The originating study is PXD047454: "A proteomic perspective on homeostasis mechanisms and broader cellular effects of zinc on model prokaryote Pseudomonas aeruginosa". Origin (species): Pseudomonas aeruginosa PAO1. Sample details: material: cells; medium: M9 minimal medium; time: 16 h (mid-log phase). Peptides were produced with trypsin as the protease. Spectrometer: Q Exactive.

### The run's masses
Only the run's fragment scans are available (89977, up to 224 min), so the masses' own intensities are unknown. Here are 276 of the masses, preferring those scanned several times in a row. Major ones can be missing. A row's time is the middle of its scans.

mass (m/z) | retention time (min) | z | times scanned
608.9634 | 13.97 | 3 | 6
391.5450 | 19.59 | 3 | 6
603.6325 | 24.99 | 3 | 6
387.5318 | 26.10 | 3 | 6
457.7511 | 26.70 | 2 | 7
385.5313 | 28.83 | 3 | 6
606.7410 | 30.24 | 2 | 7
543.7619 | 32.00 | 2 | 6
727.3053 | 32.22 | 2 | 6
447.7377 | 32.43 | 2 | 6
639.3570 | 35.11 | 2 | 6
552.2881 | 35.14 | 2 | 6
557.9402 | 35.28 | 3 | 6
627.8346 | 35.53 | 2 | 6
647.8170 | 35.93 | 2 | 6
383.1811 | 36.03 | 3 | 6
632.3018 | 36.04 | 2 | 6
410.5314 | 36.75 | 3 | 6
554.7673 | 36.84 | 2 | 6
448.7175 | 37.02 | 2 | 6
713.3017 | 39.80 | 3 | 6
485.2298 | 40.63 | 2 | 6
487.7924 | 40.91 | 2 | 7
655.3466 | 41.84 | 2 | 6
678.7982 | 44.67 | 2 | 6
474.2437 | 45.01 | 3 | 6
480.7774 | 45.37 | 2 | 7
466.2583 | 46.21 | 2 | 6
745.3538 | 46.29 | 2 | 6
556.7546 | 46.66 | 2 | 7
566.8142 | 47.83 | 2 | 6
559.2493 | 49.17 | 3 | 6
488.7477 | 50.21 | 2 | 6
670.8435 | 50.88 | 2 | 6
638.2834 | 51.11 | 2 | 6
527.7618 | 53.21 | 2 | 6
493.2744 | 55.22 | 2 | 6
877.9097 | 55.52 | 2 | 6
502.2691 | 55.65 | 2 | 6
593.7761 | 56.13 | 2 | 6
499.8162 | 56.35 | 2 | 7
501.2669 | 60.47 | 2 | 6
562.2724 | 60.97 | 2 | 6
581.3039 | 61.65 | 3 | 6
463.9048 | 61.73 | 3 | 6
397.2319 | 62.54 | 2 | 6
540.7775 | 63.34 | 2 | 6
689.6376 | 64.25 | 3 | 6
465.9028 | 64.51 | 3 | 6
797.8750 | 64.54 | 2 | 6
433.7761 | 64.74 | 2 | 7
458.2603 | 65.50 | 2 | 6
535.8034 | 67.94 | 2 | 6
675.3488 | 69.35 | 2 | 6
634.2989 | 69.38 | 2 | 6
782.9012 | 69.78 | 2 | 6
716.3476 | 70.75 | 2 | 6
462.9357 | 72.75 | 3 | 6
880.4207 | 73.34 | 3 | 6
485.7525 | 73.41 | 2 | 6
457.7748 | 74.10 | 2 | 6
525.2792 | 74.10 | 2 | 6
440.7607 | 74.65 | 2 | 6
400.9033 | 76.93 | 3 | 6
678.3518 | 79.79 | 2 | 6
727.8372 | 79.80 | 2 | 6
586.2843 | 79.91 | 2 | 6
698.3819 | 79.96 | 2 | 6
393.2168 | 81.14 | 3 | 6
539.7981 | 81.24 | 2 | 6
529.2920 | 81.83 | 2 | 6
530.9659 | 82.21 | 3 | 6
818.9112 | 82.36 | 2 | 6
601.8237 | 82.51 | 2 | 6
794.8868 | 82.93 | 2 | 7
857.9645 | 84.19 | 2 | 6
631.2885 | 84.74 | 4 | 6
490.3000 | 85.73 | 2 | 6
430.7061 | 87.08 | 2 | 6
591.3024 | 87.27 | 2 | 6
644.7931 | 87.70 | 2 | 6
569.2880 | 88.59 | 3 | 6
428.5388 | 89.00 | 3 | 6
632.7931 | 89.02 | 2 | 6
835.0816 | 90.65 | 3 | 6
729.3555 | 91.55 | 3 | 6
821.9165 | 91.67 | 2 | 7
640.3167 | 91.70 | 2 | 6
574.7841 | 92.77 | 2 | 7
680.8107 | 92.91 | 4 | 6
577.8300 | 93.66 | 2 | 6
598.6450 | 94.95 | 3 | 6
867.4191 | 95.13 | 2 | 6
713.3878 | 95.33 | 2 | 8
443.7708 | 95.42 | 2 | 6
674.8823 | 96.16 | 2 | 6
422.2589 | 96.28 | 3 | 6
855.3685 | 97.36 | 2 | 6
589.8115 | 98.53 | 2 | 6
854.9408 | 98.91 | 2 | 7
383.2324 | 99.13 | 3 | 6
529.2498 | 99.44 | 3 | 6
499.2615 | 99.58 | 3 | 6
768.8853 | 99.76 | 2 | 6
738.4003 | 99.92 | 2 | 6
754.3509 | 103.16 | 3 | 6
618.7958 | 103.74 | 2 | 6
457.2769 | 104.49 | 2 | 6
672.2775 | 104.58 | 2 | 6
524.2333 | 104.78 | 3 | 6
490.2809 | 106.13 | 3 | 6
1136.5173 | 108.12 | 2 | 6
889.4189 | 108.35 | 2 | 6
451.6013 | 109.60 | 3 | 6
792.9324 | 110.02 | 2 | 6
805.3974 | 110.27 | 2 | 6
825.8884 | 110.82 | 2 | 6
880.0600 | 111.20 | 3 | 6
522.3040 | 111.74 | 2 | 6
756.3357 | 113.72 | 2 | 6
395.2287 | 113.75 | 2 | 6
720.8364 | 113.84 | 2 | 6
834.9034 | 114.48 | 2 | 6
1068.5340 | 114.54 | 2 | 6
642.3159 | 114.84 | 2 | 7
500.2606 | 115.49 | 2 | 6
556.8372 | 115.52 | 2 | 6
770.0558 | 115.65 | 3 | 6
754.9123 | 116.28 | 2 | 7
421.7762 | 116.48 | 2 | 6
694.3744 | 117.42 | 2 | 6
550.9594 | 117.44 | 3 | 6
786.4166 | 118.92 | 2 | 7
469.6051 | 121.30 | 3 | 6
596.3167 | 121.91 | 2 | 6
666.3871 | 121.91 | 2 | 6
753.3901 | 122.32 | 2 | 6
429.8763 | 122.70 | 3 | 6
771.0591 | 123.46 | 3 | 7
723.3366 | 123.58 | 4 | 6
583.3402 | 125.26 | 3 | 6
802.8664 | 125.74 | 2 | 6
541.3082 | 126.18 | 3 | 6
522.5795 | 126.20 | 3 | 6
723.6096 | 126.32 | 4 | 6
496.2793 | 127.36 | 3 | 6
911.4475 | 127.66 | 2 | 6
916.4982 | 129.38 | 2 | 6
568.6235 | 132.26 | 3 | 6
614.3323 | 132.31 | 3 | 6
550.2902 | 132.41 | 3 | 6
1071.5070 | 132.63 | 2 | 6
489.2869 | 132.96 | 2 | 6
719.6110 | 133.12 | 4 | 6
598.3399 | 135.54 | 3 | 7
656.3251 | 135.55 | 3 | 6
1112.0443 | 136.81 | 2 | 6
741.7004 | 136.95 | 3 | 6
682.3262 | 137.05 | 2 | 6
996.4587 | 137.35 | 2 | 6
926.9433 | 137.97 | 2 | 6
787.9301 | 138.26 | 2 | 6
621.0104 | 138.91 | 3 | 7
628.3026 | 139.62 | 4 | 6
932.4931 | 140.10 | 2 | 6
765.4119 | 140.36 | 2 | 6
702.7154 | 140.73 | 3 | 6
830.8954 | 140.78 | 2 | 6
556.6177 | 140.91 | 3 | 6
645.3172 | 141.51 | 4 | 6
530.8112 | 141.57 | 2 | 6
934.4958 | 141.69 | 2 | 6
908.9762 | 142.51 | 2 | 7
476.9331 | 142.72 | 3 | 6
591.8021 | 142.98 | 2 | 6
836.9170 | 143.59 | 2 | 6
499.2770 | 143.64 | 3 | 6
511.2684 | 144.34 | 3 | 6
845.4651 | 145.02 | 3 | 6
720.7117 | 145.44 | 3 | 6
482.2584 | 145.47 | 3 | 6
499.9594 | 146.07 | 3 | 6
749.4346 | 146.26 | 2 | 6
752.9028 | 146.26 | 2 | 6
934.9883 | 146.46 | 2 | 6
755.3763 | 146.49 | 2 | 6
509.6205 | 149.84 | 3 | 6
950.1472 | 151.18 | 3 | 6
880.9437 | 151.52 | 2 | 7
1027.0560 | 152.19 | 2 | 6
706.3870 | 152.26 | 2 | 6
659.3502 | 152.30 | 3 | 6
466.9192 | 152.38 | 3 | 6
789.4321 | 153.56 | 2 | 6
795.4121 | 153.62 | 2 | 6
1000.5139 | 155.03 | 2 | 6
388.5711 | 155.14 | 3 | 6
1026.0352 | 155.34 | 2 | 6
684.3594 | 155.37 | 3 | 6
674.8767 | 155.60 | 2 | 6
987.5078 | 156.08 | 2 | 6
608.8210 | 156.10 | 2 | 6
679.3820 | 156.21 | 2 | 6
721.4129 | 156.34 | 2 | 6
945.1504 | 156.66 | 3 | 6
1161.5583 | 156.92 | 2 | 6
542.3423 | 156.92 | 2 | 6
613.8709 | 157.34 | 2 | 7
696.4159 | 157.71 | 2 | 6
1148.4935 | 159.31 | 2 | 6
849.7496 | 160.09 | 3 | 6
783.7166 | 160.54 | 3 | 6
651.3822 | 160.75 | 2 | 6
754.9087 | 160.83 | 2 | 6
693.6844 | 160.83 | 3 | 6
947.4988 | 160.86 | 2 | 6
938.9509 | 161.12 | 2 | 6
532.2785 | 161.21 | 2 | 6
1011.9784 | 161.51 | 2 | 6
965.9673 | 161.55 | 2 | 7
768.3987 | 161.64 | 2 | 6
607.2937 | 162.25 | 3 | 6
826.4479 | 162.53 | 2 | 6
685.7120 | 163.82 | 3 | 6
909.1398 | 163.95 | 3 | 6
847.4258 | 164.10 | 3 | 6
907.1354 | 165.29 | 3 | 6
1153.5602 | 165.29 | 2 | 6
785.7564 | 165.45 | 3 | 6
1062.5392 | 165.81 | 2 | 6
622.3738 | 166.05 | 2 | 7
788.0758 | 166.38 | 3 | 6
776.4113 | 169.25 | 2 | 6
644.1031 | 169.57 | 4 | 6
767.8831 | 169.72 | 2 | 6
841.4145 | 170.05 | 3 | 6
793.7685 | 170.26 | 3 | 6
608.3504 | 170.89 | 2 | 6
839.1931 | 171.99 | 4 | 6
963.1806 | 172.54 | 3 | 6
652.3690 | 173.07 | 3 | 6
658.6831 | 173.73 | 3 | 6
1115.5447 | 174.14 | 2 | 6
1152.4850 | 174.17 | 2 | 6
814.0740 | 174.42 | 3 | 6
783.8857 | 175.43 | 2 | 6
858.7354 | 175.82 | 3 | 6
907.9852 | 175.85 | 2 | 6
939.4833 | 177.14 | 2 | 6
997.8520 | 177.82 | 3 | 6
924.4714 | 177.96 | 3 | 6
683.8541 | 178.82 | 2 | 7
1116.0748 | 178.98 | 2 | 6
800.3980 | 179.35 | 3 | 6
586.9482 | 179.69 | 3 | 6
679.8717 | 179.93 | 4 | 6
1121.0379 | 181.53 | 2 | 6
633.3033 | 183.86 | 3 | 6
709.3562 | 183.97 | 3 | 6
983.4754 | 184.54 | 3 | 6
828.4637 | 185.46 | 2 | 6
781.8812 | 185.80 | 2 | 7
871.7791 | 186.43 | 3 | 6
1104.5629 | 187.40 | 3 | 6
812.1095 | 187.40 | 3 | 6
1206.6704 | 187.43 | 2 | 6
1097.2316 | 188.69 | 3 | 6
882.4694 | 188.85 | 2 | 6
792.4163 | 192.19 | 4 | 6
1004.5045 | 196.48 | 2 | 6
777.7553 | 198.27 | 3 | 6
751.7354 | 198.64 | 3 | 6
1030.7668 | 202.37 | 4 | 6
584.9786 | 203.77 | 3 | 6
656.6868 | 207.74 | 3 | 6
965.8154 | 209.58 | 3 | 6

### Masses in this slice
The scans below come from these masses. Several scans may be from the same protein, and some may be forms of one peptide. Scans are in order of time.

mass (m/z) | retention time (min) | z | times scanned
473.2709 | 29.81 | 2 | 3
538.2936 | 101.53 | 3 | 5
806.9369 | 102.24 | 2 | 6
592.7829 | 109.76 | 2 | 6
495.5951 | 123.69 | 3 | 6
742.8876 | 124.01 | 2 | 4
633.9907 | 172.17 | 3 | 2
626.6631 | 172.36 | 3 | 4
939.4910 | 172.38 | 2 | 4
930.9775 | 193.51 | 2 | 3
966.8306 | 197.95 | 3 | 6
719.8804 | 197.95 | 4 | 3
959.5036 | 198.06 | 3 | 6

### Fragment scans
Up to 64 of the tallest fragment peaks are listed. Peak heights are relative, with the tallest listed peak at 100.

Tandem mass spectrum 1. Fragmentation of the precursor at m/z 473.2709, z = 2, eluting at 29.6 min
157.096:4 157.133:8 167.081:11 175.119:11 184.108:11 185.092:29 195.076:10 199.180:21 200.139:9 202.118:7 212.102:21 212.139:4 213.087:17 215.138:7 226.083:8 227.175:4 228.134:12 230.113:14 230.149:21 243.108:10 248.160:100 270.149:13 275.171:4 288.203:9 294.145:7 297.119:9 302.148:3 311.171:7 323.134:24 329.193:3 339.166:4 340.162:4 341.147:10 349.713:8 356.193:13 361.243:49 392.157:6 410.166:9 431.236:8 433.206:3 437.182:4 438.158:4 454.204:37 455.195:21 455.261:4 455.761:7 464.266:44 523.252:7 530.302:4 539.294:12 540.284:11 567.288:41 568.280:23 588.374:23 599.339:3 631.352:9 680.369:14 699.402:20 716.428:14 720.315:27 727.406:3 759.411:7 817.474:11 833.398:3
Annotation:
| m/z | ion |
|---|---|
| 248.160 | y2 +TK |
| 361.243 | y3 +I |
| 588.374 | y5 +NI |
| 716.428 | y6 +Q |
| 817.474 | y7 +T |
| 230.113 | b2 +QT |
| 230.149 | y2-H2O |
| 699.402 | y6-NH3 |
| 349.713 | y6-H2O++ |
| 212.102 | b2-H2O |
| 213.087 | b2-NH3 |
| 340.162 | b3-H2O |
| 341.147 | b3-NH3 |
| 454.204 | b4-H2O |
| 567.288 | b5-H2O |
| 680.369 | b6-H2O |
| 202.118 | a2 |
| 464.266 | parent-H2O++ |
| 199.180 | int. II-CO |
| 200.139 | int. NI-CO |
| 215.138 | int. IT |
| 227.175 | int. II |
| 228.134 | int. NI |
| 243.108 | int. QN |
| 356.193 | int. QNI |
Candidates:
#1 QTQNIITK [0.99]
Source protein: Efflux pump membrane transporter (mexF, Q9I0Y8)
Likely interfering peptide: ALQTVAQGR/2 at m/z 472.27, with y1 175.119, y4 431.236, y5 530.302, y6 631.352, y7 759.411

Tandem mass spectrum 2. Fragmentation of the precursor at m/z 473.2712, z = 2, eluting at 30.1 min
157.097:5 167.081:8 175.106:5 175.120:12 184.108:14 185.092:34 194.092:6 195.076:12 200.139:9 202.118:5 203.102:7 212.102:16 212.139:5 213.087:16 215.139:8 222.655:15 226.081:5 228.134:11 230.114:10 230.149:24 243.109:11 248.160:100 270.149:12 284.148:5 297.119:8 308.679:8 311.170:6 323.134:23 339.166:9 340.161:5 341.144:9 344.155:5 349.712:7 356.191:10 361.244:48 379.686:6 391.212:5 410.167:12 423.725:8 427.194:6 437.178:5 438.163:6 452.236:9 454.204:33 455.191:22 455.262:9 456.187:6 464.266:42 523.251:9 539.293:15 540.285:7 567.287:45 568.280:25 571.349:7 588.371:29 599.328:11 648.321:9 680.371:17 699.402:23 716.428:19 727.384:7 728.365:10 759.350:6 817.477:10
The same precursor as scan 1. Shared peaks include scan 1's b2, y2, y3, y5, y6 and y7.
Annotation:
| m/z | ion |
|---|---|
| 248.160 | y2 +TK |
| 361.244 | y3 +I |
| 588.371 | y5 +NI |
| 716.428 | y6 +Q |
| 817.477 | y7 +T |
| 230.114 | b2 +QT |
| 230.149 | y2-H2O |
| 571.349 | y5-NH3 |
| 699.402 | y6-NH3 |
| 349.712 | y6-H2O++ |
| 212.102 | b2-H2O |
| 213.087 | b2-NH3 |
| 340.161 | b3-H2O |
| 341.144 | b3-NH3 |
| 454.204 | b4-H2O |
| 455.191 | b4-NH3 |
| 567.287 | b5-H2O |
| 680.371 | b6-H2O |
| 202.118 | a2 |
| 464.266 | parent-H2O++ |
| 200.139 | int. NI-CO |
| 215.139 | int. IT |
| 228.134 | int. NI |
| 243.109 | int. QN |
| 344.155 | int. TQN |
| 356.191 | int. QNI |
Candidates:
#1 QTQNIITK [0.99]
Source protein: Efflux pump membrane transporter (mexF, Q9I0Y8)

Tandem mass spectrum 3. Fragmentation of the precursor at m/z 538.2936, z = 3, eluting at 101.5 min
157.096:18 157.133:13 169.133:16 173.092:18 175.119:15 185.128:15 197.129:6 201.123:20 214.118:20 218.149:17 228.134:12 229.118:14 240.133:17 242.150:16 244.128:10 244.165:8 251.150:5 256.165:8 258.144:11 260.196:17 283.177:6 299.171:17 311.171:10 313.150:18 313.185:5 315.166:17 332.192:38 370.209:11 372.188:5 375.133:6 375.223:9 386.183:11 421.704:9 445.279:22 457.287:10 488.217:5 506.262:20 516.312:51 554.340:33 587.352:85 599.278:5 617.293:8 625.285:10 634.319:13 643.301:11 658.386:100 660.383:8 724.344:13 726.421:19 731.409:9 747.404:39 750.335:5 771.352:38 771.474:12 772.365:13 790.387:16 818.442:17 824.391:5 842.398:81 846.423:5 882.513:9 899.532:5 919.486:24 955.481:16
Annotation:
| m/z | ion |
|---|---|
| 218.149 | y2 +AK |
| 332.192 | y3 +N |
| 445.279 | y4 +L |
| 516.312 | y5 +A |
| 587.352 | y6 +A |
| 658.386 | y7 +A |
| 771.474 | y8 +I |
| 899.532 | y10 +GA |
| 244.128 | b2 +KD |
| 643.301 | b6 |
| 771.352 | b8 +AG |
| 386.183 | b8++ |
| 842.398 | b9 +A |
| 421.704 | b9++ |
| 955.481 | b10 +I |
| 201.123 | y2-NH3 |
| 315.166 | y3-NH3 |
| 882.513 | y10-NH3 |
| 625.285 | b6-H2O |
| 313.150 | b6-H2O++ |
| 824.391 | b9-H2O |
| 313.185 | a3 |
| 157.133 | int. AI-CO |
| 185.128 | int. AI |
| 214.118 | int. AAA |
| 228.134 | int. LN |
| 242.150 | int. GAI |
| 256.165 | int. AIA |
| 299.171 | int. ALN |
| 370.209 | int. AALN |
Candidates:
#1 KDPSQSAGAIAAALNAK [0.99]
Source protein: Efflux pump membrane transporter (mexF, Q9I0Y8)

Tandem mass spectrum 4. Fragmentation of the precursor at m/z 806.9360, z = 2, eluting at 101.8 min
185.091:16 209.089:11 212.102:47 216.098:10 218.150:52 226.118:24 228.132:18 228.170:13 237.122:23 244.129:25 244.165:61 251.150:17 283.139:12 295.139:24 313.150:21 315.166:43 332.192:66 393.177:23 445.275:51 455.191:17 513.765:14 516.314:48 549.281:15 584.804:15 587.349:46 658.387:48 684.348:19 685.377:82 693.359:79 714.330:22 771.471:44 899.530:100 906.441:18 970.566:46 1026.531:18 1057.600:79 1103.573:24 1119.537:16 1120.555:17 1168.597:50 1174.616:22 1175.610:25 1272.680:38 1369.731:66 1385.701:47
Same neutral mass as scan 3, at another charge and at about the same time. Recurring here: that scan's y2, y3, y4, y5, y6, y7, y8 and y10.
Annotation:
| m/z | ion |
|---|---|
| 218.150 | y2 +AK |
| 332.192 | y3 +N |
| 445.275 | y4 +L |
| 516.314 | y5 +A |
| 587.349 | y6 +A |
| 658.387 | y7 +A |
| 771.471 | y8 +I |
| 899.530 | y10 +GA |
| 970.566 | y11 +A |
| 1057.600 | y12 +S |
| 1272.680 | y14 +SQ |
| 1369.731 | y15 +P |
| 685.377 | y15++ |
| 244.129 | b2 +KD |
| 1026.531 | b11 |
| 513.765 | b11++ |
| 549.281 | b12++ +A |
| 1168.597 | b13 +A |
| 584.804 | b13++ |
| 315.166 | y3-NH3 |
| 226.118 | b2-H2O |
| 185.091 | int. PS |
| 216.098 | int. SQ |
| 228.132 | int. LN |
| 295.139 | int. PSQ-H2O |
| 313.150 | int. PSQ |
Candidates:
#1 KDPSQSAGAIAAALNAK [0.99]
Source protein: Efflux pump membrane transporter (mexF, Q9I0Y8)

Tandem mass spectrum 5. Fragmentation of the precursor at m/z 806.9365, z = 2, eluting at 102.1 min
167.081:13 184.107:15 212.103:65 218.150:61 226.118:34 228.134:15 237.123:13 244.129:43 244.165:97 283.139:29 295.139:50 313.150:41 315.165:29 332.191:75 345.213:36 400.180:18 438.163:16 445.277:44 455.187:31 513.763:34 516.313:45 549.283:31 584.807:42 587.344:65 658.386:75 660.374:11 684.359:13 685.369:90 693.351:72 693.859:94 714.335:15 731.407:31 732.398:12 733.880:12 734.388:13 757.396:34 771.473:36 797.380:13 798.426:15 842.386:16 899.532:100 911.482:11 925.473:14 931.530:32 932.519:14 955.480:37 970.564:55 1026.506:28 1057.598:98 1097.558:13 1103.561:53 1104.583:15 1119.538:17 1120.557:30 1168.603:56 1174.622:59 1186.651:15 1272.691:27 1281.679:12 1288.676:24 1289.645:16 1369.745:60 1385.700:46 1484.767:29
Same neutral mass as scan 3, in a different charge state. Shared peaks include that scan's y2, y3, y4, y5, y6, y7, y8 and y10.
Annotation:
| m/z | ion |
|---|---|
| 218.150 | y2 +AK |
| 332.191 | y3 +N |
| 445.277 | y4 +L |
| 516.313 | y5 +A |
| 587.344 | y6 +A |
| 658.386 | y7 +A |
| 771.473 | y8 +I |
| 899.532 | y10 +GA |
| 970.564 | y11 +A |
| 1057.598 | y12 +S |
| 1272.691 | y14 +SQ |
| 1369.745 | y15 +P |
| 685.369 | y15++ |
| 1484.767 | y16 +D |
| 244.129 | b2 +KD |
| 714.335 | b7 |
| 842.386 | b9 +GA |
| 955.480 | b10 +I |
| 1026.506 | b11 +A |
| 513.763 | b11++ |
| 1097.558 | b12 +A |
| 549.283 | b12++ |
| 1168.603 | b13 +A |
| 584.807 | b13++ |
| 1281.679 | b14 +L |
| 733.880 | b16++ +NA |
| 315.165 | y3-NH3 |
| 226.118 | b2-H2O |
| 798.426 | parent-NH3++ |
| 228.134 | int. LN |
| 295.139 | int. PSQ-H2O |
| 313.150 | int. PSQ |
| 400.180 | int. PSQS |
| 734.388 | b16++ M+1 |
Candidates:
#1 KDPSQSAGAIAAALNAK [0.99]
Source protein: Efflux pump membrane transporter (mexF, Q9I0Y8)
Likely interfering peptide: VKPNAGDTVAAIMTPK/2 at m/z 806.94, with y2 244.165, y3 345.213, y6 660.374, y7 731.407, y9 931.530, y14 1385.700

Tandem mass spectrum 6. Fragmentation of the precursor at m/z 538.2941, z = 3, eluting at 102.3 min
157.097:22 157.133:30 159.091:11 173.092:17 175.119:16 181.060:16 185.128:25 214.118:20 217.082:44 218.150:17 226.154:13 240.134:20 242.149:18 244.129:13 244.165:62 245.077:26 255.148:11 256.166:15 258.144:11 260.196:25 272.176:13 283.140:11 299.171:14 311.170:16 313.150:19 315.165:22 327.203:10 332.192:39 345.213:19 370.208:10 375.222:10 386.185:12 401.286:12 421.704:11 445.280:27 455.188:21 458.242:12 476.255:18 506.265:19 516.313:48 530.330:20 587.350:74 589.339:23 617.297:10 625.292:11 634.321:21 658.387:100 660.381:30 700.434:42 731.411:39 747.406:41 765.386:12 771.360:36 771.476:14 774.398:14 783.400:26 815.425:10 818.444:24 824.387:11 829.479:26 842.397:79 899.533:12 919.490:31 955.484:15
The same precursor as scan 3. The peaks in common include scan 3's y2, y3, y4, y5, y6, y7, y8 and y10.
Annotation:
| m/z | ion |
|---|---|
| 218.150 | y2 +AK |
| 332.192 | y3 +N |
| 445.280 | y4 +L |
| 516.313 | y5 +A |
| 587.350 | y6 +A |
| 658.387 | y7 +A |
| 771.476 | y8 +I |
| 899.533 | y10 +GA |
| 244.129 | b2 +KD |
| 771.360 | b8 |
| 386.185 | b8++ |
| 842.397 | b9 +A |
| 421.704 | b9++ |
| 955.484 | b10 +I |
| 315.165 | y3-NH3 |
| 625.292 | b6-H2O |
| 313.150 | b6-H2O++ |
| 824.387 | b9-H2O |
| 214.118 | int. AAA |
| 242.149 | int. GAI |
| 256.166 | int. AIA |
| 299.171 | int. ALN |
| 327.203 | int. AIAA |
| 370.208 | int. AALN |
Candidates:
#1 KDPSQSAGAIAAALNAK [0.99]
Source protein: Efflux pump membrane transporter (mexF, Q9I0Y8)

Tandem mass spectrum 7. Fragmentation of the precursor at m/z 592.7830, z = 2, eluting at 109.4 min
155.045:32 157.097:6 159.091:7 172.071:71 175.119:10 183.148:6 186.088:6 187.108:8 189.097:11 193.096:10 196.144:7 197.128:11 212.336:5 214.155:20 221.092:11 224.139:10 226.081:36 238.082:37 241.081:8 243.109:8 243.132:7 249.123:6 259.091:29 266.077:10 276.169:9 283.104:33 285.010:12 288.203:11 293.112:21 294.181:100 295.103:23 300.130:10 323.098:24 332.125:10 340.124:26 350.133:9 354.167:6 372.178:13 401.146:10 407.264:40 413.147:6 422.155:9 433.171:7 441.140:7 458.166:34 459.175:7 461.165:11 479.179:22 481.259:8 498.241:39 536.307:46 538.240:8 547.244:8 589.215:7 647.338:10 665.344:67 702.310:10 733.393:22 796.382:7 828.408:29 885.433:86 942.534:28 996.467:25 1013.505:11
Annotation:
| m/z | ion |
|---|---|
| 294.181 | y2 +FK |
| 407.264 | y3 +L |
| 536.307 | y4 +E |
| 665.344 | y5 +E |
| 828.408 | y6 +Y |
| 885.433 | y7 +G |
| 172.071 | b2 +GN |
| 300.130 | b3 +Q |
| 276.169 | y2-H2O |
| 647.338 | y5-H2O |
| 996.467 | y8-NH3 |
| 498.241 | y8-H2O++ |
| 155.045 | b2-NH3 |
| 283.104 | b3-NH3 |
| 340.124 | b4-NH3 |
| 186.088 | int. QG |
| 193.096 | int. GY-CO |
| 221.092 | int. GY |
| 241.081 | int. EE-H2O |
| 243.109 | int. NQ |
| 243.132 | int. EL |
| 259.091 | int. EE |
| 293.112 | int. YE |
| 332.125 | int. GYE-H2O |
| 350.133 | int. GYE |
| 354.167 | int. EEL-H2O |
| 372.178 | int. EEL |
| 422.155 | int. YEE |
| 479.179 | int. GYEE |
Candidates:
#1 GNQGYEELFK [0.99]
Source protein: Efflux pump membrane transporter (mexF, Q9I0Y8)

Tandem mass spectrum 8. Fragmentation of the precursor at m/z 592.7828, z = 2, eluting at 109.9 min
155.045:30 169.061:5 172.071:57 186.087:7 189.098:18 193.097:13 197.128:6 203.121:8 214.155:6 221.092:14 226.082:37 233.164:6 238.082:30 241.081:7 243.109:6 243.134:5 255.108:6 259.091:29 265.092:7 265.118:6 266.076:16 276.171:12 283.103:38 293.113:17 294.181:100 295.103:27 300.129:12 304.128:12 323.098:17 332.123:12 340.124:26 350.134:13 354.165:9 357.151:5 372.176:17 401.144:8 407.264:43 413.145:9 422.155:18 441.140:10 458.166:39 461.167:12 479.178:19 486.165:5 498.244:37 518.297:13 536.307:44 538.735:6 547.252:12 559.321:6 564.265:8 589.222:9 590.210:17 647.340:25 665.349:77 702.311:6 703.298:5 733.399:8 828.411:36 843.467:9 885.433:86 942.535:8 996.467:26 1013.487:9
The same precursor as scan 7. Shared peaks include that scan's b2, b3, y2, y3, y4, y5, y6 and y7.
Annotation:
| m/z | ion |
|---|---|
| 294.181 | y2 +FK |
| 407.264 | y3 +L |
| 536.307 | y4 +E |
| 665.349 | y5 +E |
| 828.411 | y6 +Y |
| 885.433 | y7 +G |
| 1013.487 | y8 +Q |
| 564.265 | y9++ +N |
| 172.071 | b2 +GN |
| 300.129 | b3 +Q |
| 357.151 | b4 +G |
| 276.171 | y2-H2O |
| 518.297 | y4-H2O |
| 647.340 | y5-H2O |
| 996.467 | y8-NH3 |
| 498.244 | y8-H2O++ |
| 155.045 | b2-NH3 |
| 283.103 | b3-NH3 |
| 340.124 | b4-NH3 |
| 186.087 | int. QG |
| 193.097 | int. GY-CO |
| 221.092 | int. GY |
| 241.081 | int. EE-H2O |
| 243.109 | int. NQ |
| 243.134 | int. EL |
| 259.091 | int. EE |
| 265.118 | int. YE-CO |
| 293.113 | int. YE |
| 332.123 | int. GYE-H2O |
| 350.134 | int. GYE |
| 354.165 | int. EEL-H2O |
| 372.176 | int. EEL |
| 422.155 | int. YEE |
| 479.178 | int. GYEE |
Candidates:
#1 GNQGYEELFK [0.99]
Source protein: Efflux pump membrane transporter (mexF, Q9I0Y8)

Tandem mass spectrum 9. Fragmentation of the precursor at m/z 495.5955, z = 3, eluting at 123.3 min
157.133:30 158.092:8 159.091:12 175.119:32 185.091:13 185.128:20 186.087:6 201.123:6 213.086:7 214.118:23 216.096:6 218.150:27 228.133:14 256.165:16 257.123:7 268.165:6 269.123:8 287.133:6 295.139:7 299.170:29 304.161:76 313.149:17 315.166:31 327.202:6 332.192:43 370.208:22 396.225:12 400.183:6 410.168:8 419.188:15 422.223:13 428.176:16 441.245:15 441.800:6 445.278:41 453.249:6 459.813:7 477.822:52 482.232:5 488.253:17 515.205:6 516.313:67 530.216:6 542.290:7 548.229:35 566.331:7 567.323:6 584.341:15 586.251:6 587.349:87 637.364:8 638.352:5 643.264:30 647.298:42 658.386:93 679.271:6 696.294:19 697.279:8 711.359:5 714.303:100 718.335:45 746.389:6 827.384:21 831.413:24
Against scan 4, this peptide measures about 128.09 Da lighter. The peaks in common include scan 4's y2, y3, y4, y5, y6 and y7.
Annotation:
| m/z | ion |
|---|---|
| 218.150 | y2 +AK |
| 332.192 | y3 +N |
| 445.278 | y4 +L |
| 516.313 | y5 +A |
| 587.349 | y6 +A |
| 658.386 | y7 +A |
| 213.086 | b2 +DP |
| 428.176 | b4 +SQ |
| 515.205 | b5 +S |
| 586.251 | b6 +A |
| 643.264 | b7 +G |
| 714.303 | b8 +A |
| 827.384 | b9 +I |
| 201.123 | y2-NH3 |
| 315.166 | y3-NH3 |
| 410.168 | b4-H2O |
| 696.294 | b8-H2O |
| 697.279 | b8-NH3 |
| 185.091 | a2 |
| 400.183 | a4 |
| 157.133 | int. AI-CO |
| 158.092 | int. NA-CO |
| 185.128 | int. AI |
| 186.087 | int. NA |
| 214.118 | int. AAA |
| 216.096 | int. SQ |
| 228.133 | int. LN |
| 256.165 | int. AIA |
| 269.123 | int. QSA-H2O |
| 287.133 | int. QSA |
| 295.139 | int. PSQ-H2O |
| 299.170 | int. ALN |
| 313.149 | int. PSQ |
| 327.202 | int. AIAA |
| 370.208 | int. AALN |
Candidates:
#1 DPSQSAGAIAAALNAK [0.99]
Source protein: Efflux pump membrane transporter (mexF, Q9I0Y8)

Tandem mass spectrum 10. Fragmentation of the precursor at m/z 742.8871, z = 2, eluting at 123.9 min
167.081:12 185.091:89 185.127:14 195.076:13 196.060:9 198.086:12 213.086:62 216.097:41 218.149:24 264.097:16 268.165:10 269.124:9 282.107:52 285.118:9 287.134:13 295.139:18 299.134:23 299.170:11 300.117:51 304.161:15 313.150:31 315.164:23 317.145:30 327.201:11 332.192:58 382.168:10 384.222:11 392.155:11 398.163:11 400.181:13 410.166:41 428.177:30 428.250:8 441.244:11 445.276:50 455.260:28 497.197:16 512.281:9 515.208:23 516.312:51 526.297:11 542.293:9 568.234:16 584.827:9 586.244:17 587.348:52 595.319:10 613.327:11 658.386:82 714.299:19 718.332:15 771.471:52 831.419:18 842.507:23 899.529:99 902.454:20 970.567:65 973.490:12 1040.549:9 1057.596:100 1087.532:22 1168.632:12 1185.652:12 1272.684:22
The same neutral mass as scan 9, in a different charge state. Shared peaks include that scan's b6, b8, y2, y3, y4, y5, y6 and y7.
Annotation:
| m/z | ion |
|---|---|
| 218.149 | y2 +AK |
| 332.192 | y3 +N |
| 445.276 | y4 +L |
| 516.312 | y5 +A |
| 587.348 | y6 +A |
| 658.386 | y7 +A |
| 771.471 | y8 +I |
| 842.507 | y9 +A |
| 899.529 | y10 +G |
| 970.567 | y11 +A |
| 1057.596 | y12 +S |
| 1185.652 | y13 +Q |
| 1272.684 | y14 +S |
| 213.086 | b2 +DP |
| 300.117 | b3 +S |
| 428.177 | b4 +Q |
| 515.208 | b5 +S |
| 586.244 | b6 +A |
| 714.299 | b8 +GA |
| 315.164 | y3-NH3 |
| 428.250 | y4-NH3 |
| 1168.632 | y13-NH3 |
| 195.076 | b2-H2O |
| 282.107 | b3-H2O |
| 410.166 | b4-H2O |
| 497.197 | b5-H2O |
| 568.234 | b6-H2O |
| 185.091 | a2 |
| 400.181 | a4 |
| 185.127 | int. AI |
| 198.086 | int. SQ-H2O |
| 216.097 | int. SQ |
| 269.124 | int. QSA-H2O |
| 287.134 | int. QSA |
| 295.139 | int. PSQ-H2O |
| 299.170 | int. ALN |
| 313.150 | int. PSQ |
| 327.201 | int. AIAA |
Candidates:
#1 DPSQSAGAIAAALNAK [0.99]
Source protein: Efflux pump membrane transporter (mexF, Q9I0Y8)

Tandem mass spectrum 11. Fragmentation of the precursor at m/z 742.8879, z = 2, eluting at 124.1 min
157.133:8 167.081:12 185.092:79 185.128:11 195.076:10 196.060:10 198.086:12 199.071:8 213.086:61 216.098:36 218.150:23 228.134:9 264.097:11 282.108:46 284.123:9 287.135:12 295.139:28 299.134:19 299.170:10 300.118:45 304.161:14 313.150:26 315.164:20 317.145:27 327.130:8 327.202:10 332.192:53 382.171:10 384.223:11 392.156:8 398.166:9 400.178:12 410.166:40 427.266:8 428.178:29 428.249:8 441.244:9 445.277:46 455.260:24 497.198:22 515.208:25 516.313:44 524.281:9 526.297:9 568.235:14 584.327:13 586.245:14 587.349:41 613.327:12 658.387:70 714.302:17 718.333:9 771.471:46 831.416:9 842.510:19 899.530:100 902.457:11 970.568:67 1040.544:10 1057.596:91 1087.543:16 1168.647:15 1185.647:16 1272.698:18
Same precursor as scan 10 and at about the same time. The peaks in common include scan 10's y7, y8, y9, y10, y11, y12, y13 and y14.
Annotation:
| m/z | ion |
|---|---|
| 218.150 | y2 +AK |
| 332.192 | y3 +N |
| 445.277 | y4 +L |
| 516.313 | y5 +A |
| 587.349 | y6 +A |
| 658.387 | y7 +A |
| 771.471 | y8 +I |
| 842.510 | y9 +A |
| 899.530 | y10 +G |
| 970.568 | y11 +A |
| 1057.596 | y12 +S |
| 1185.647 | y13 +Q |
| 1272.698 | y14 +S |
| 213.086 | b2 +DP |
| 300.118 | b3 +S |
| 428.178 | b4 +Q |
| 515.208 | b5 +S |
| 586.245 | b6 +A |
| 714.302 | b8 +GA |
| 315.164 | y3-NH3 |
| 427.266 | y4-H2O |
| 428.249 | y4-NH3 |
| 584.327 | y13-H2O++ |
| 195.076 | b2-H2O |
| 282.108 | b3-H2O |
| 410.166 | b4-H2O |
| 497.198 | b5-H2O |
| 568.235 | b6-H2O |
| 185.092 | a2 |
| 157.133 | int. AI-CO |
| 185.128 | int. AI |
| 198.086 | int. SQ-H2O |
| 216.098 | int. SQ |
| 228.134 | int. LN |
| 287.135 | int. QSA |
| 295.139 | int. PSQ-H2O |
| 299.170 | int. ALN |
| 313.150 | int. PSQ |
| 327.202 | int. AIAA |
Candidates:
#1 DPSQSAGAIAAALNAK [0.99]
Source protein: Efflux pump membrane transporter (mexF, Q9I0Y8)

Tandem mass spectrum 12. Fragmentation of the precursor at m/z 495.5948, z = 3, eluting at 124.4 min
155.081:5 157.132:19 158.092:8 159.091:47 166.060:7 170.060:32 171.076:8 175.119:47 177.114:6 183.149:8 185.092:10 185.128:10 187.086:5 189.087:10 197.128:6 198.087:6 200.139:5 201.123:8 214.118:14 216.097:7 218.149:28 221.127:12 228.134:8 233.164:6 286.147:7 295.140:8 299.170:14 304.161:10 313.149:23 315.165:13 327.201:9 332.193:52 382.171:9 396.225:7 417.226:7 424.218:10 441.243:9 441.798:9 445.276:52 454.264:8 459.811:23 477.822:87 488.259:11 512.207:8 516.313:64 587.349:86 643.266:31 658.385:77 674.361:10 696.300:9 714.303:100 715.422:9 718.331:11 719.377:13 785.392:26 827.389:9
The same neutral mass as scan 11, in a different charge state and at about the same time. Shared peaks include that scan's b8, y2, y3, y4, y5, y6 and y7.
Annotation:
| m/z | ion |
|---|---|
| 218.149 | y2 +AK |
| 332.193 | y3 +N |
| 445.276 | y4 +L |
| 516.313 | y5 +A |
| 587.349 | y6 +A |
| 658.385 | y7 +A |
| 643.266 | b7 |
| 714.303 | b8 +A |
| 827.389 | b9 +I |
| 200.139 | y2-H2O |
| 201.123 | y2-NH3 |
| 315.165 | y3-NH3 |
| 185.092 | a2 |
| 157.132 | int. AI-CO |
| 185.128 | int. AI |
| 198.087 | int. SQ-H2O |
| 214.118 | int. AAA |
| 216.097 | int. SQ |
| 228.134 | int. LN |
| 295.140 | int. PSQ-H2O |
| 299.170 | int. ALN |
| 313.149 | int. PSQ |
| 327.201 | int. AIAA |
Candidates:
#1 DPSQSAGAIAAALNAK [0.99]
Source protein: Efflux pump membrane transporter (mexF, Q9I0Y8)

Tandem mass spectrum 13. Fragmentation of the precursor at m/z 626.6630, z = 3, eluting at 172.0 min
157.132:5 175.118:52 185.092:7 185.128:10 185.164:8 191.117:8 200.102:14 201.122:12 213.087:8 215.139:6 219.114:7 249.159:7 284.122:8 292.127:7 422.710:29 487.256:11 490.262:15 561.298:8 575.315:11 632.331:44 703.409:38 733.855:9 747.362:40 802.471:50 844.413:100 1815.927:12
Annotation:
| m/z | ion |
|---|---|
| 175.118 | y1 +R |
| 490.262 | y4 +SLD |
| 561.298 | y5 +A |
| 632.331 | y6 +A |
| 747.362 | y7 +D |
| 844.413 | y8 +P |
| 422.710 | y8++ |
| 292.127 | b2 +QY |
| 575.315 | b5 +LVA |
| 487.256 | b4-NH3 |
| 185.092 | int. PD-CO |
| 191.117 | int. AF-CO |
| 200.102 | int. AQ |
| 201.122 | int. SL |
| 213.087 | int. PD |
| 219.114 | int. AF |
| 284.122 | int. PDA |
Candidates:
#1 QYLVAFAQLPDAASLDR [0.99]
Source protein: Efflux pump membrane transporter (mexF, Q9I0Y8)

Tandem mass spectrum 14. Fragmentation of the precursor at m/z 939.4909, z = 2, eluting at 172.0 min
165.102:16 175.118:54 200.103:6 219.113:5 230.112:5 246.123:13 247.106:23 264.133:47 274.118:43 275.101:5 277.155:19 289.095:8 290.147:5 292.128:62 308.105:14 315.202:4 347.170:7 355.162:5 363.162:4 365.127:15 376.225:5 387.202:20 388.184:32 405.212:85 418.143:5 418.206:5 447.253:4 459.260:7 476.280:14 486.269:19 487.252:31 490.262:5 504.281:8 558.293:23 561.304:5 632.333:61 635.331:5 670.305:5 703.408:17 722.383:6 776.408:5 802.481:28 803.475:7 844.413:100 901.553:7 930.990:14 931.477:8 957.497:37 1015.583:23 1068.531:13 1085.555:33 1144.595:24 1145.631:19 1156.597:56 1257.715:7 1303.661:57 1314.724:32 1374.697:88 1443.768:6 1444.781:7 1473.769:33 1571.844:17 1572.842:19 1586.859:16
Same neutral mass as scan 13, at another charge and at about the same time. Shared peaks include scan 13's b2, y1, y4, y5, y6 and y8.
Annotation:
| m/z | ion |
|---|---|
| 175.118 | y1 +R |
| 290.147 | y2 +D |
| 490.262 | y4 +SL |
| 561.304 | y5 +A |
| 632.333 | y6 +A |
| 844.413 | y8 +PD |
| 957.497 | y9 +L |
| 1085.555 | y10 +Q |
| 1156.597 | y11 +A |
| 1303.661 | y12 +F |
| 1374.697 | y13 +A |
| 1473.769 | y14 +V |
| 1586.859 | y15 +L |
| 292.128 | b2 +QY |
| 405.212 | b3 +L |
| 504.281 | b4 +V |
| 722.383 | b6 +AF |
| 1068.531 | y10-NH3 |
| 274.118 | b2-H2O |
| 275.101 | b2-NH3 |
| 387.202 | b3-H2O |
| 388.184 | b3-NH3 |
| 486.269 | b4-H2O |
| 487.252 | b4-NH3 |
| 558.293 | b5-NH3 |
| 264.133 | a2 |
| 200.103 | int. AQ |
| 219.113 | int. AF |
| 230.112 | int. AAS |
| 277.155 | int. YL |
| 347.170 | int. FAQ |
| 355.162 | int. PDAA |
| 376.225 | int. YLV |
| 418.206 | int. AFAQ |
Candidates:
#1 QYLVAFAQLPDAASLDR [0.99]
Source protein: Efflux pump membrane transporter (mexF, Q9I0Y8)
Likely interfering peptide: FC[+57.0215]GAEGLENVVNLSTLR/2 at m/z 939.97, with b2 308.105, b3 365.127, y4 476.280, y6 703.408, y7 802.481, y9 1015.583, y11 1257.715, y13 1443.768, y15 1571.844

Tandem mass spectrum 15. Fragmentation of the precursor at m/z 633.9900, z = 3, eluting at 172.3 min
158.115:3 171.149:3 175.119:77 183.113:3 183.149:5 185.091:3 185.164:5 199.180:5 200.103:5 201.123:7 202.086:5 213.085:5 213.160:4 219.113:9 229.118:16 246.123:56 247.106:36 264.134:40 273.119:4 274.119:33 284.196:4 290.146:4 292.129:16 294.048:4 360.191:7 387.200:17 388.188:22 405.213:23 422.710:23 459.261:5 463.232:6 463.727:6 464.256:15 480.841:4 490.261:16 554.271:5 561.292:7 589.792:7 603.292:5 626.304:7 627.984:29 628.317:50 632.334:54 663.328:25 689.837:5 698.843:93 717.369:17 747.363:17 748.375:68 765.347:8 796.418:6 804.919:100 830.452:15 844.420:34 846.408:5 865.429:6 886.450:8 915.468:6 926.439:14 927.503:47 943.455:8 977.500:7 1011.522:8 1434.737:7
Annotation: nothing assigned
Candidates: none found

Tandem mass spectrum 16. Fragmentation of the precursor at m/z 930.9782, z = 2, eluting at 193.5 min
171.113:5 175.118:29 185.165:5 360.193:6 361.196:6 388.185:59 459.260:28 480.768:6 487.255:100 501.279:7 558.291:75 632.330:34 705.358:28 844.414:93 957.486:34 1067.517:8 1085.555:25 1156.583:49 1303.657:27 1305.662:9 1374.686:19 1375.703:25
Compared with scan 13, the neutral mass is about 17.03 Da lighter. Shared peaks include scan 13's y1, y6 and y8. Moved by the same mass: scan 13's b5 to 558.291.
Annotation:
| m/z | ion |
|---|---|
| 175.118 | y1 +R |
| 632.330 | y6 |
| 844.414 | y8 +PD |
| 957.486 | y9 +L |
| 1085.555 | y10 +Q |
| 1156.583 | y11 +A |
| 1303.657 | y12 +F |
| 1374.686 | y13 +A |
| 388.185 | b3 +[-17.0265]-QYL |
| 487.255 | b4 +V |
| 558.291 | b5 +A |
| 705.358 | b6 +F |
| 360.193 | a3 |
| 459.260 | a4 |
| 171.113 | int. VA |
Candidates:
#1 [-17.0265]-QYLVAFAQLPDAASLDR [0.99]
Source protein: Efflux pump membrane transporter (mexF, Q9I0Y8)

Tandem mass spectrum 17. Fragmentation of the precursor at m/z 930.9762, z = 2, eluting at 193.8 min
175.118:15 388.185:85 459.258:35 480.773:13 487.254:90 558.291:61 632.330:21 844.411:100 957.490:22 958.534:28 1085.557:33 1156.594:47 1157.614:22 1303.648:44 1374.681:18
Same precursor as scan 16 and at about the same time. Recurring here: scan 16's y1, y6, y8, y9, y10, y11, y12 and y13.
Annotation:
| m/z | ion |
|---|---|
| 175.118 | y1 +R |
| 632.330 | y6 |
| 844.411 | y8 +PD |
| 957.490 | y9 +L |
| 1085.557 | y10 +Q |
| 1156.594 | y11 +A |
| 1303.648 | y12 +F |
| 1374.681 | y13 +A |
| 388.185 | b3 +[-17.0265]-QYL |
| 487.254 | b4 +V |
| 558.291 | b5 +A |
| 459.258 | a4 |
Candidates:
#1 [-17.0265]-QYLVAFAQLPDAASLDR [0.99]
Source protein: Efflux pump membrane transporter (mexF, Q9I0Y8)

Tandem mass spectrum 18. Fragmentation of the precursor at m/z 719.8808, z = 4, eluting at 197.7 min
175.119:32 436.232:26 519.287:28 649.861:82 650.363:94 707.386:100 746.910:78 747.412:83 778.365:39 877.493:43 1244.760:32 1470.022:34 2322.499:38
Annotation:
| m/z | ion |
|---|---|
| 175.119 | y1 +R |
| 436.232 | y4 +GGF |
| 650.363 | y6 +TI |
| 707.386 | y7 +G |
| 877.493 | y9 +GL |
| 649.861 | y13++ |
| 746.910 | y15++ +PP |
| 747.412 | y15++ M+1 |
Candidates:
#1 YADIQDAYIAIFPPPPVQGLGTIGGFR [0.90]
Source protein: Efflux pump membrane transporter (mexF, Q9I0Y8)

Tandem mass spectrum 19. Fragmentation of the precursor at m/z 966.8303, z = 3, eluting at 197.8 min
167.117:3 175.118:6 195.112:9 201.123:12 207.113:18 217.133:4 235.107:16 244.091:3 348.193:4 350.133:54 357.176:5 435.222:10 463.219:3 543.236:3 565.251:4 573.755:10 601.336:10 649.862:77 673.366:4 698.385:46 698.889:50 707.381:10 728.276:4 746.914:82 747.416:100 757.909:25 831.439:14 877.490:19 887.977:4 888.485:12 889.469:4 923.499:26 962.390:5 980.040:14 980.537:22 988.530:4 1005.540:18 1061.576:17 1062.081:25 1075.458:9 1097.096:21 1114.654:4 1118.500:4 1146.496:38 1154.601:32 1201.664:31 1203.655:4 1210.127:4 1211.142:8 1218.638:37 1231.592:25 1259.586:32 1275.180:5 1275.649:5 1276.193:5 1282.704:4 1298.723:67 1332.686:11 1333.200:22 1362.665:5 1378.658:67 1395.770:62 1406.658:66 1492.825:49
Compared with scan 18, this peptide measures about 21.97 Da heavier. The peaks in common include scan 18's y1, y7, y9, y13++ and y15++.
Annotation:
| m/z | ion |
|---|---|
| 175.118 | y1 +R |
| 707.381 | y7 |
| 877.490 | y9 +GL |
| 1005.540 | y10 +Q |
| 1201.664 | y12 +PV |
| 601.336 | y12++ |
| 1298.723 | y13 +P |
| 649.862 | y13++ |
| 1395.770 | y14 +P |
| 698.385 | y14++ |
| 1492.825 | y15 +P |
| 746.914 | y15++ |
| 1154.601 | y22++ |
| 1218.638 | y23++ +Q |
| 1275.180 | y24++ +I |
| 1332.686 | y25++ +D |
| 235.107 | b2 +YA |
| 350.133 | b3 +D |
| 463.219 | b4 +I |
| 728.276 | b6 +QD[+21.9819] |
| 962.390 | b8 +AY |
| 1075.458 | b9 +I |
| 1146.496 | b10 +A |
| 1259.586 | b11 +I |
| 1406.658 | b12 +F |
| 988.530 | y10-NH3 |
| 1210.127 | y23-NH3++ |
| 207.113 | a2 |
| 435.222 | a4 |
| 1231.592 | a11 |
| 1378.658 | a12 |
| 167.117 | int. PP-CO |
| 195.112 | int. PP |
| 348.193 | int. AYI |
| 357.176 | int. DIQ |
| 698.889 | y14++ M+1 |
| 747.416 | y15++ M+1 |
Candidates:
#1 YADIQDAYIAIFPPPPVQGLGTIGGFR + a sodium ion in place of a proton (+21.982 Da) (site open) [0.90]
Source protein: Efflux pump membrane transporter (mexF, Q9I0Y8)

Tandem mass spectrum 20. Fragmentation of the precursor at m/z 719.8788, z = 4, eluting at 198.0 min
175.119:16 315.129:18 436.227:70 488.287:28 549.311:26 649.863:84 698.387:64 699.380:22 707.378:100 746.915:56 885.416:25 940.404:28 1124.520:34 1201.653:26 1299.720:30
Same precursor as scan 18 and at about the same time. The peaks in common include scan 18's y1, y4, y7, y13++ and y15++.
Annotation:
| m/z | ion |
|---|---|
| 175.119 | y1 +R |
| 436.227 | y4 +GGF |
| 549.311 | y5 +I |
| 707.378 | y7 +GT |
| 1201.653 | y12 |
| 649.863 | y13++ +P |
| 698.387 | y14++ +P |
| 746.915 | y15++ +P |
| 940.404 | b8 |
| 1124.520 | b10 +IA |
| 315.129 | int. QDA |
| 488.287 | int. PPPPV |
Candidates:
#1 YADIQDAYIAIFPPPPVQGLGTIGGFR [0.90]
Source protein: Efflux pump membrane transporter (mexF, Q9I0Y8)

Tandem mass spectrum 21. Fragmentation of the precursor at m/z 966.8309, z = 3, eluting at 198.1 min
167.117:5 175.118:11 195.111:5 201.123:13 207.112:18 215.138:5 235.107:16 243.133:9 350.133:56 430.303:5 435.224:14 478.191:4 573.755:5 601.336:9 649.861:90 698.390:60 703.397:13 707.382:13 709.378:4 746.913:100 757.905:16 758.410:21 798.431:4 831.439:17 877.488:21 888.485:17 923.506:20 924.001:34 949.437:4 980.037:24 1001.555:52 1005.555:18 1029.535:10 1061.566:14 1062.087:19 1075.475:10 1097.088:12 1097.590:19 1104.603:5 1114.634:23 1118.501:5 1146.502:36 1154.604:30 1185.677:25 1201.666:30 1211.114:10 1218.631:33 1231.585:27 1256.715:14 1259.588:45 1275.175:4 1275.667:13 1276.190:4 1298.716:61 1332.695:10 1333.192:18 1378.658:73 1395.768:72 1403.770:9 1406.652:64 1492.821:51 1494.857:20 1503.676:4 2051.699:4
Same neutral mass and time as scan 19, whose y14, y14++, y15, y15++, y22++, y23++, y24++ and y25++ are here too. So this is probably the same peptide, though this scan can't settle it alone.
Annotation: nothing assigned
Candidates: not identified

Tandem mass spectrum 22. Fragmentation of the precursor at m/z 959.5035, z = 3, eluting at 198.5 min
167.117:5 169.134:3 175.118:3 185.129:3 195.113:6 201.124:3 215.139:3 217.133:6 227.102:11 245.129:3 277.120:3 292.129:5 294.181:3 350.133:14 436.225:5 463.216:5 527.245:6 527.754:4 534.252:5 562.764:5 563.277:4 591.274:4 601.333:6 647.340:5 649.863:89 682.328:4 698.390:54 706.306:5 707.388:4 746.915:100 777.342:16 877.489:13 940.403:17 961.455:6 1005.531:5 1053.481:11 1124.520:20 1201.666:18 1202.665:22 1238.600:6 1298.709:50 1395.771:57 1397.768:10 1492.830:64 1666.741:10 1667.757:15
Same neutral mass as scan 20, in a different charge state and at about the same time. Shared peaks include scan 20's b10, y1, y4, y7, y12, y13++, y14++ and y15++.
Annotation:
| m/z | ion |
|---|---|
| 175.118 | y1 +R |
| 436.225 | y4 +GGF |
| 707.388 | y7 +GTI |
| 877.489 | y9 +GL |
| 1005.531 | y10 +Q |
| 1201.666 | y12 +PV |
| 601.333 | y12++ |
| 1298.709 | y13 +P |
| 649.863 | y13++ |
| 1395.771 | y14 +P |
| 698.390 | y14++ |
| 1492.830 | y15 +P |
| 746.915 | y15++ |
| 350.133 | b3 +YAD |
| 463.216 | b4 +I |
| 591.274 | b5 +Q |
| 706.306 | b6 +D |
| 777.342 | b7 +A |
| 940.403 | b8 +Y |
| 1053.481 | b9 +I |
| 1124.520 | b10 +A |
| 563.277 | a5 |
| 167.117 | int. PP-CO |
| 185.129 | int. IA |
| 195.113 | int. PP |
| 215.139 | int. TI |
| 217.133 | int. FP-CO |
| 245.129 | int. FP |
| 294.181 | int. PPV |
| 1202.665 | y12 M+1 |
Candidates:
#1 YADIQDAYIAIFPPPPVQGLGTIGGFR [0.99]
Source protein: Efflux pump membrane transporter (mexF, Q9I0Y8)

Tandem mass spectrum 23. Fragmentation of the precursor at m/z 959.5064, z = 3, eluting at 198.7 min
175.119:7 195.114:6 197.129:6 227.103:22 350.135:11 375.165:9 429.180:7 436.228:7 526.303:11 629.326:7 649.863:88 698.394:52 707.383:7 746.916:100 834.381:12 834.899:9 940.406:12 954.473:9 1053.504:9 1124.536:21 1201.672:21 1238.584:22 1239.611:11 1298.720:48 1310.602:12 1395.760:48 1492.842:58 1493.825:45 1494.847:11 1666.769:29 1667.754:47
The same neutral mass as scan 18, in a different charge state. The peaks in common include that scan's y1, y4, y7, y13++ and y15++.
Annotation:
| m/z | ion |
|---|---|
| 175.119 | y1 +R |
| 436.228 | y4 +GGF |
| 707.383 | y7 +GTI |
| 1201.672 | y12 |
| 1298.720 | y13 +P |
| 649.863 | y13++ |
| 1395.760 | y14 +P |
| 698.394 | y14++ |
| 1492.842 | y15 +P |
| 746.916 | y15++ |
| 350.135 | b3 +YAD |
| 940.406 | b8 |
| 1053.504 | b9 +I |
| 1124.536 | b10 +A |
| 195.114 | int. PP |
| 197.129 | int. PV |
Candidates:
#1 YADIQDAYIAIFPPPPVQGLGTIGGFR [0.90]
Source protein: Efflux pump membrane transporter (mexF, Q9I0Y8)

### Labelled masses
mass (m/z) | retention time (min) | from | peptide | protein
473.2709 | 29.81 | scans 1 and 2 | QTQNIITK | mexF
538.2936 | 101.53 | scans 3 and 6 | KDPSQSAGAIAAALNAK | mexF
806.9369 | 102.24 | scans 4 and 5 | KDPSQSAGAIAAALNAK | mexF
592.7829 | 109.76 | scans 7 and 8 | GNQGYEELFK | mexF
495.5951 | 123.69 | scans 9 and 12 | DPSQSAGAIAAALNAK | mexF
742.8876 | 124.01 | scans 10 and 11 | DPSQSAGAIAAALNAK | mexF
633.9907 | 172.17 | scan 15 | unknown | -
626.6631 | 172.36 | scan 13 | QYLVAFAQLPDAASLDR | mexF
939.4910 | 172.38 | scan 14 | QYLVAFAQLPDAASLDR | mexF
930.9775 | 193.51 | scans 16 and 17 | [-17.0265]-QYLVAFAQLPDAASLDR | mexF
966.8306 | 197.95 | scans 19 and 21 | YADIQDAYIAIFPPPPVQGLGTIGGFR plus a sodium ion in place of a proton (+21.982 Da), site not determined | mexF
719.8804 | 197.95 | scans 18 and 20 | YADIQDAYIAIFPPPPVQGLGTIGGFR | mexF
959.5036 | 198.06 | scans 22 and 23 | YADIQDAYIAIFPPPPVQGLGTIGGFR | mexF

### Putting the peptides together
- Scans 1, 2, 3, 4, 5, 6, 7, 8, 9, 10, 11, 12, 13, 14, 16, 17, 18, 19, 20, 22 and 23: 6 peptides of Efflux pump membrane transporter (mexF, Q9I0Y8). These scans cover residues 579-595, 647-690 and 697-714 of its 1062 residues.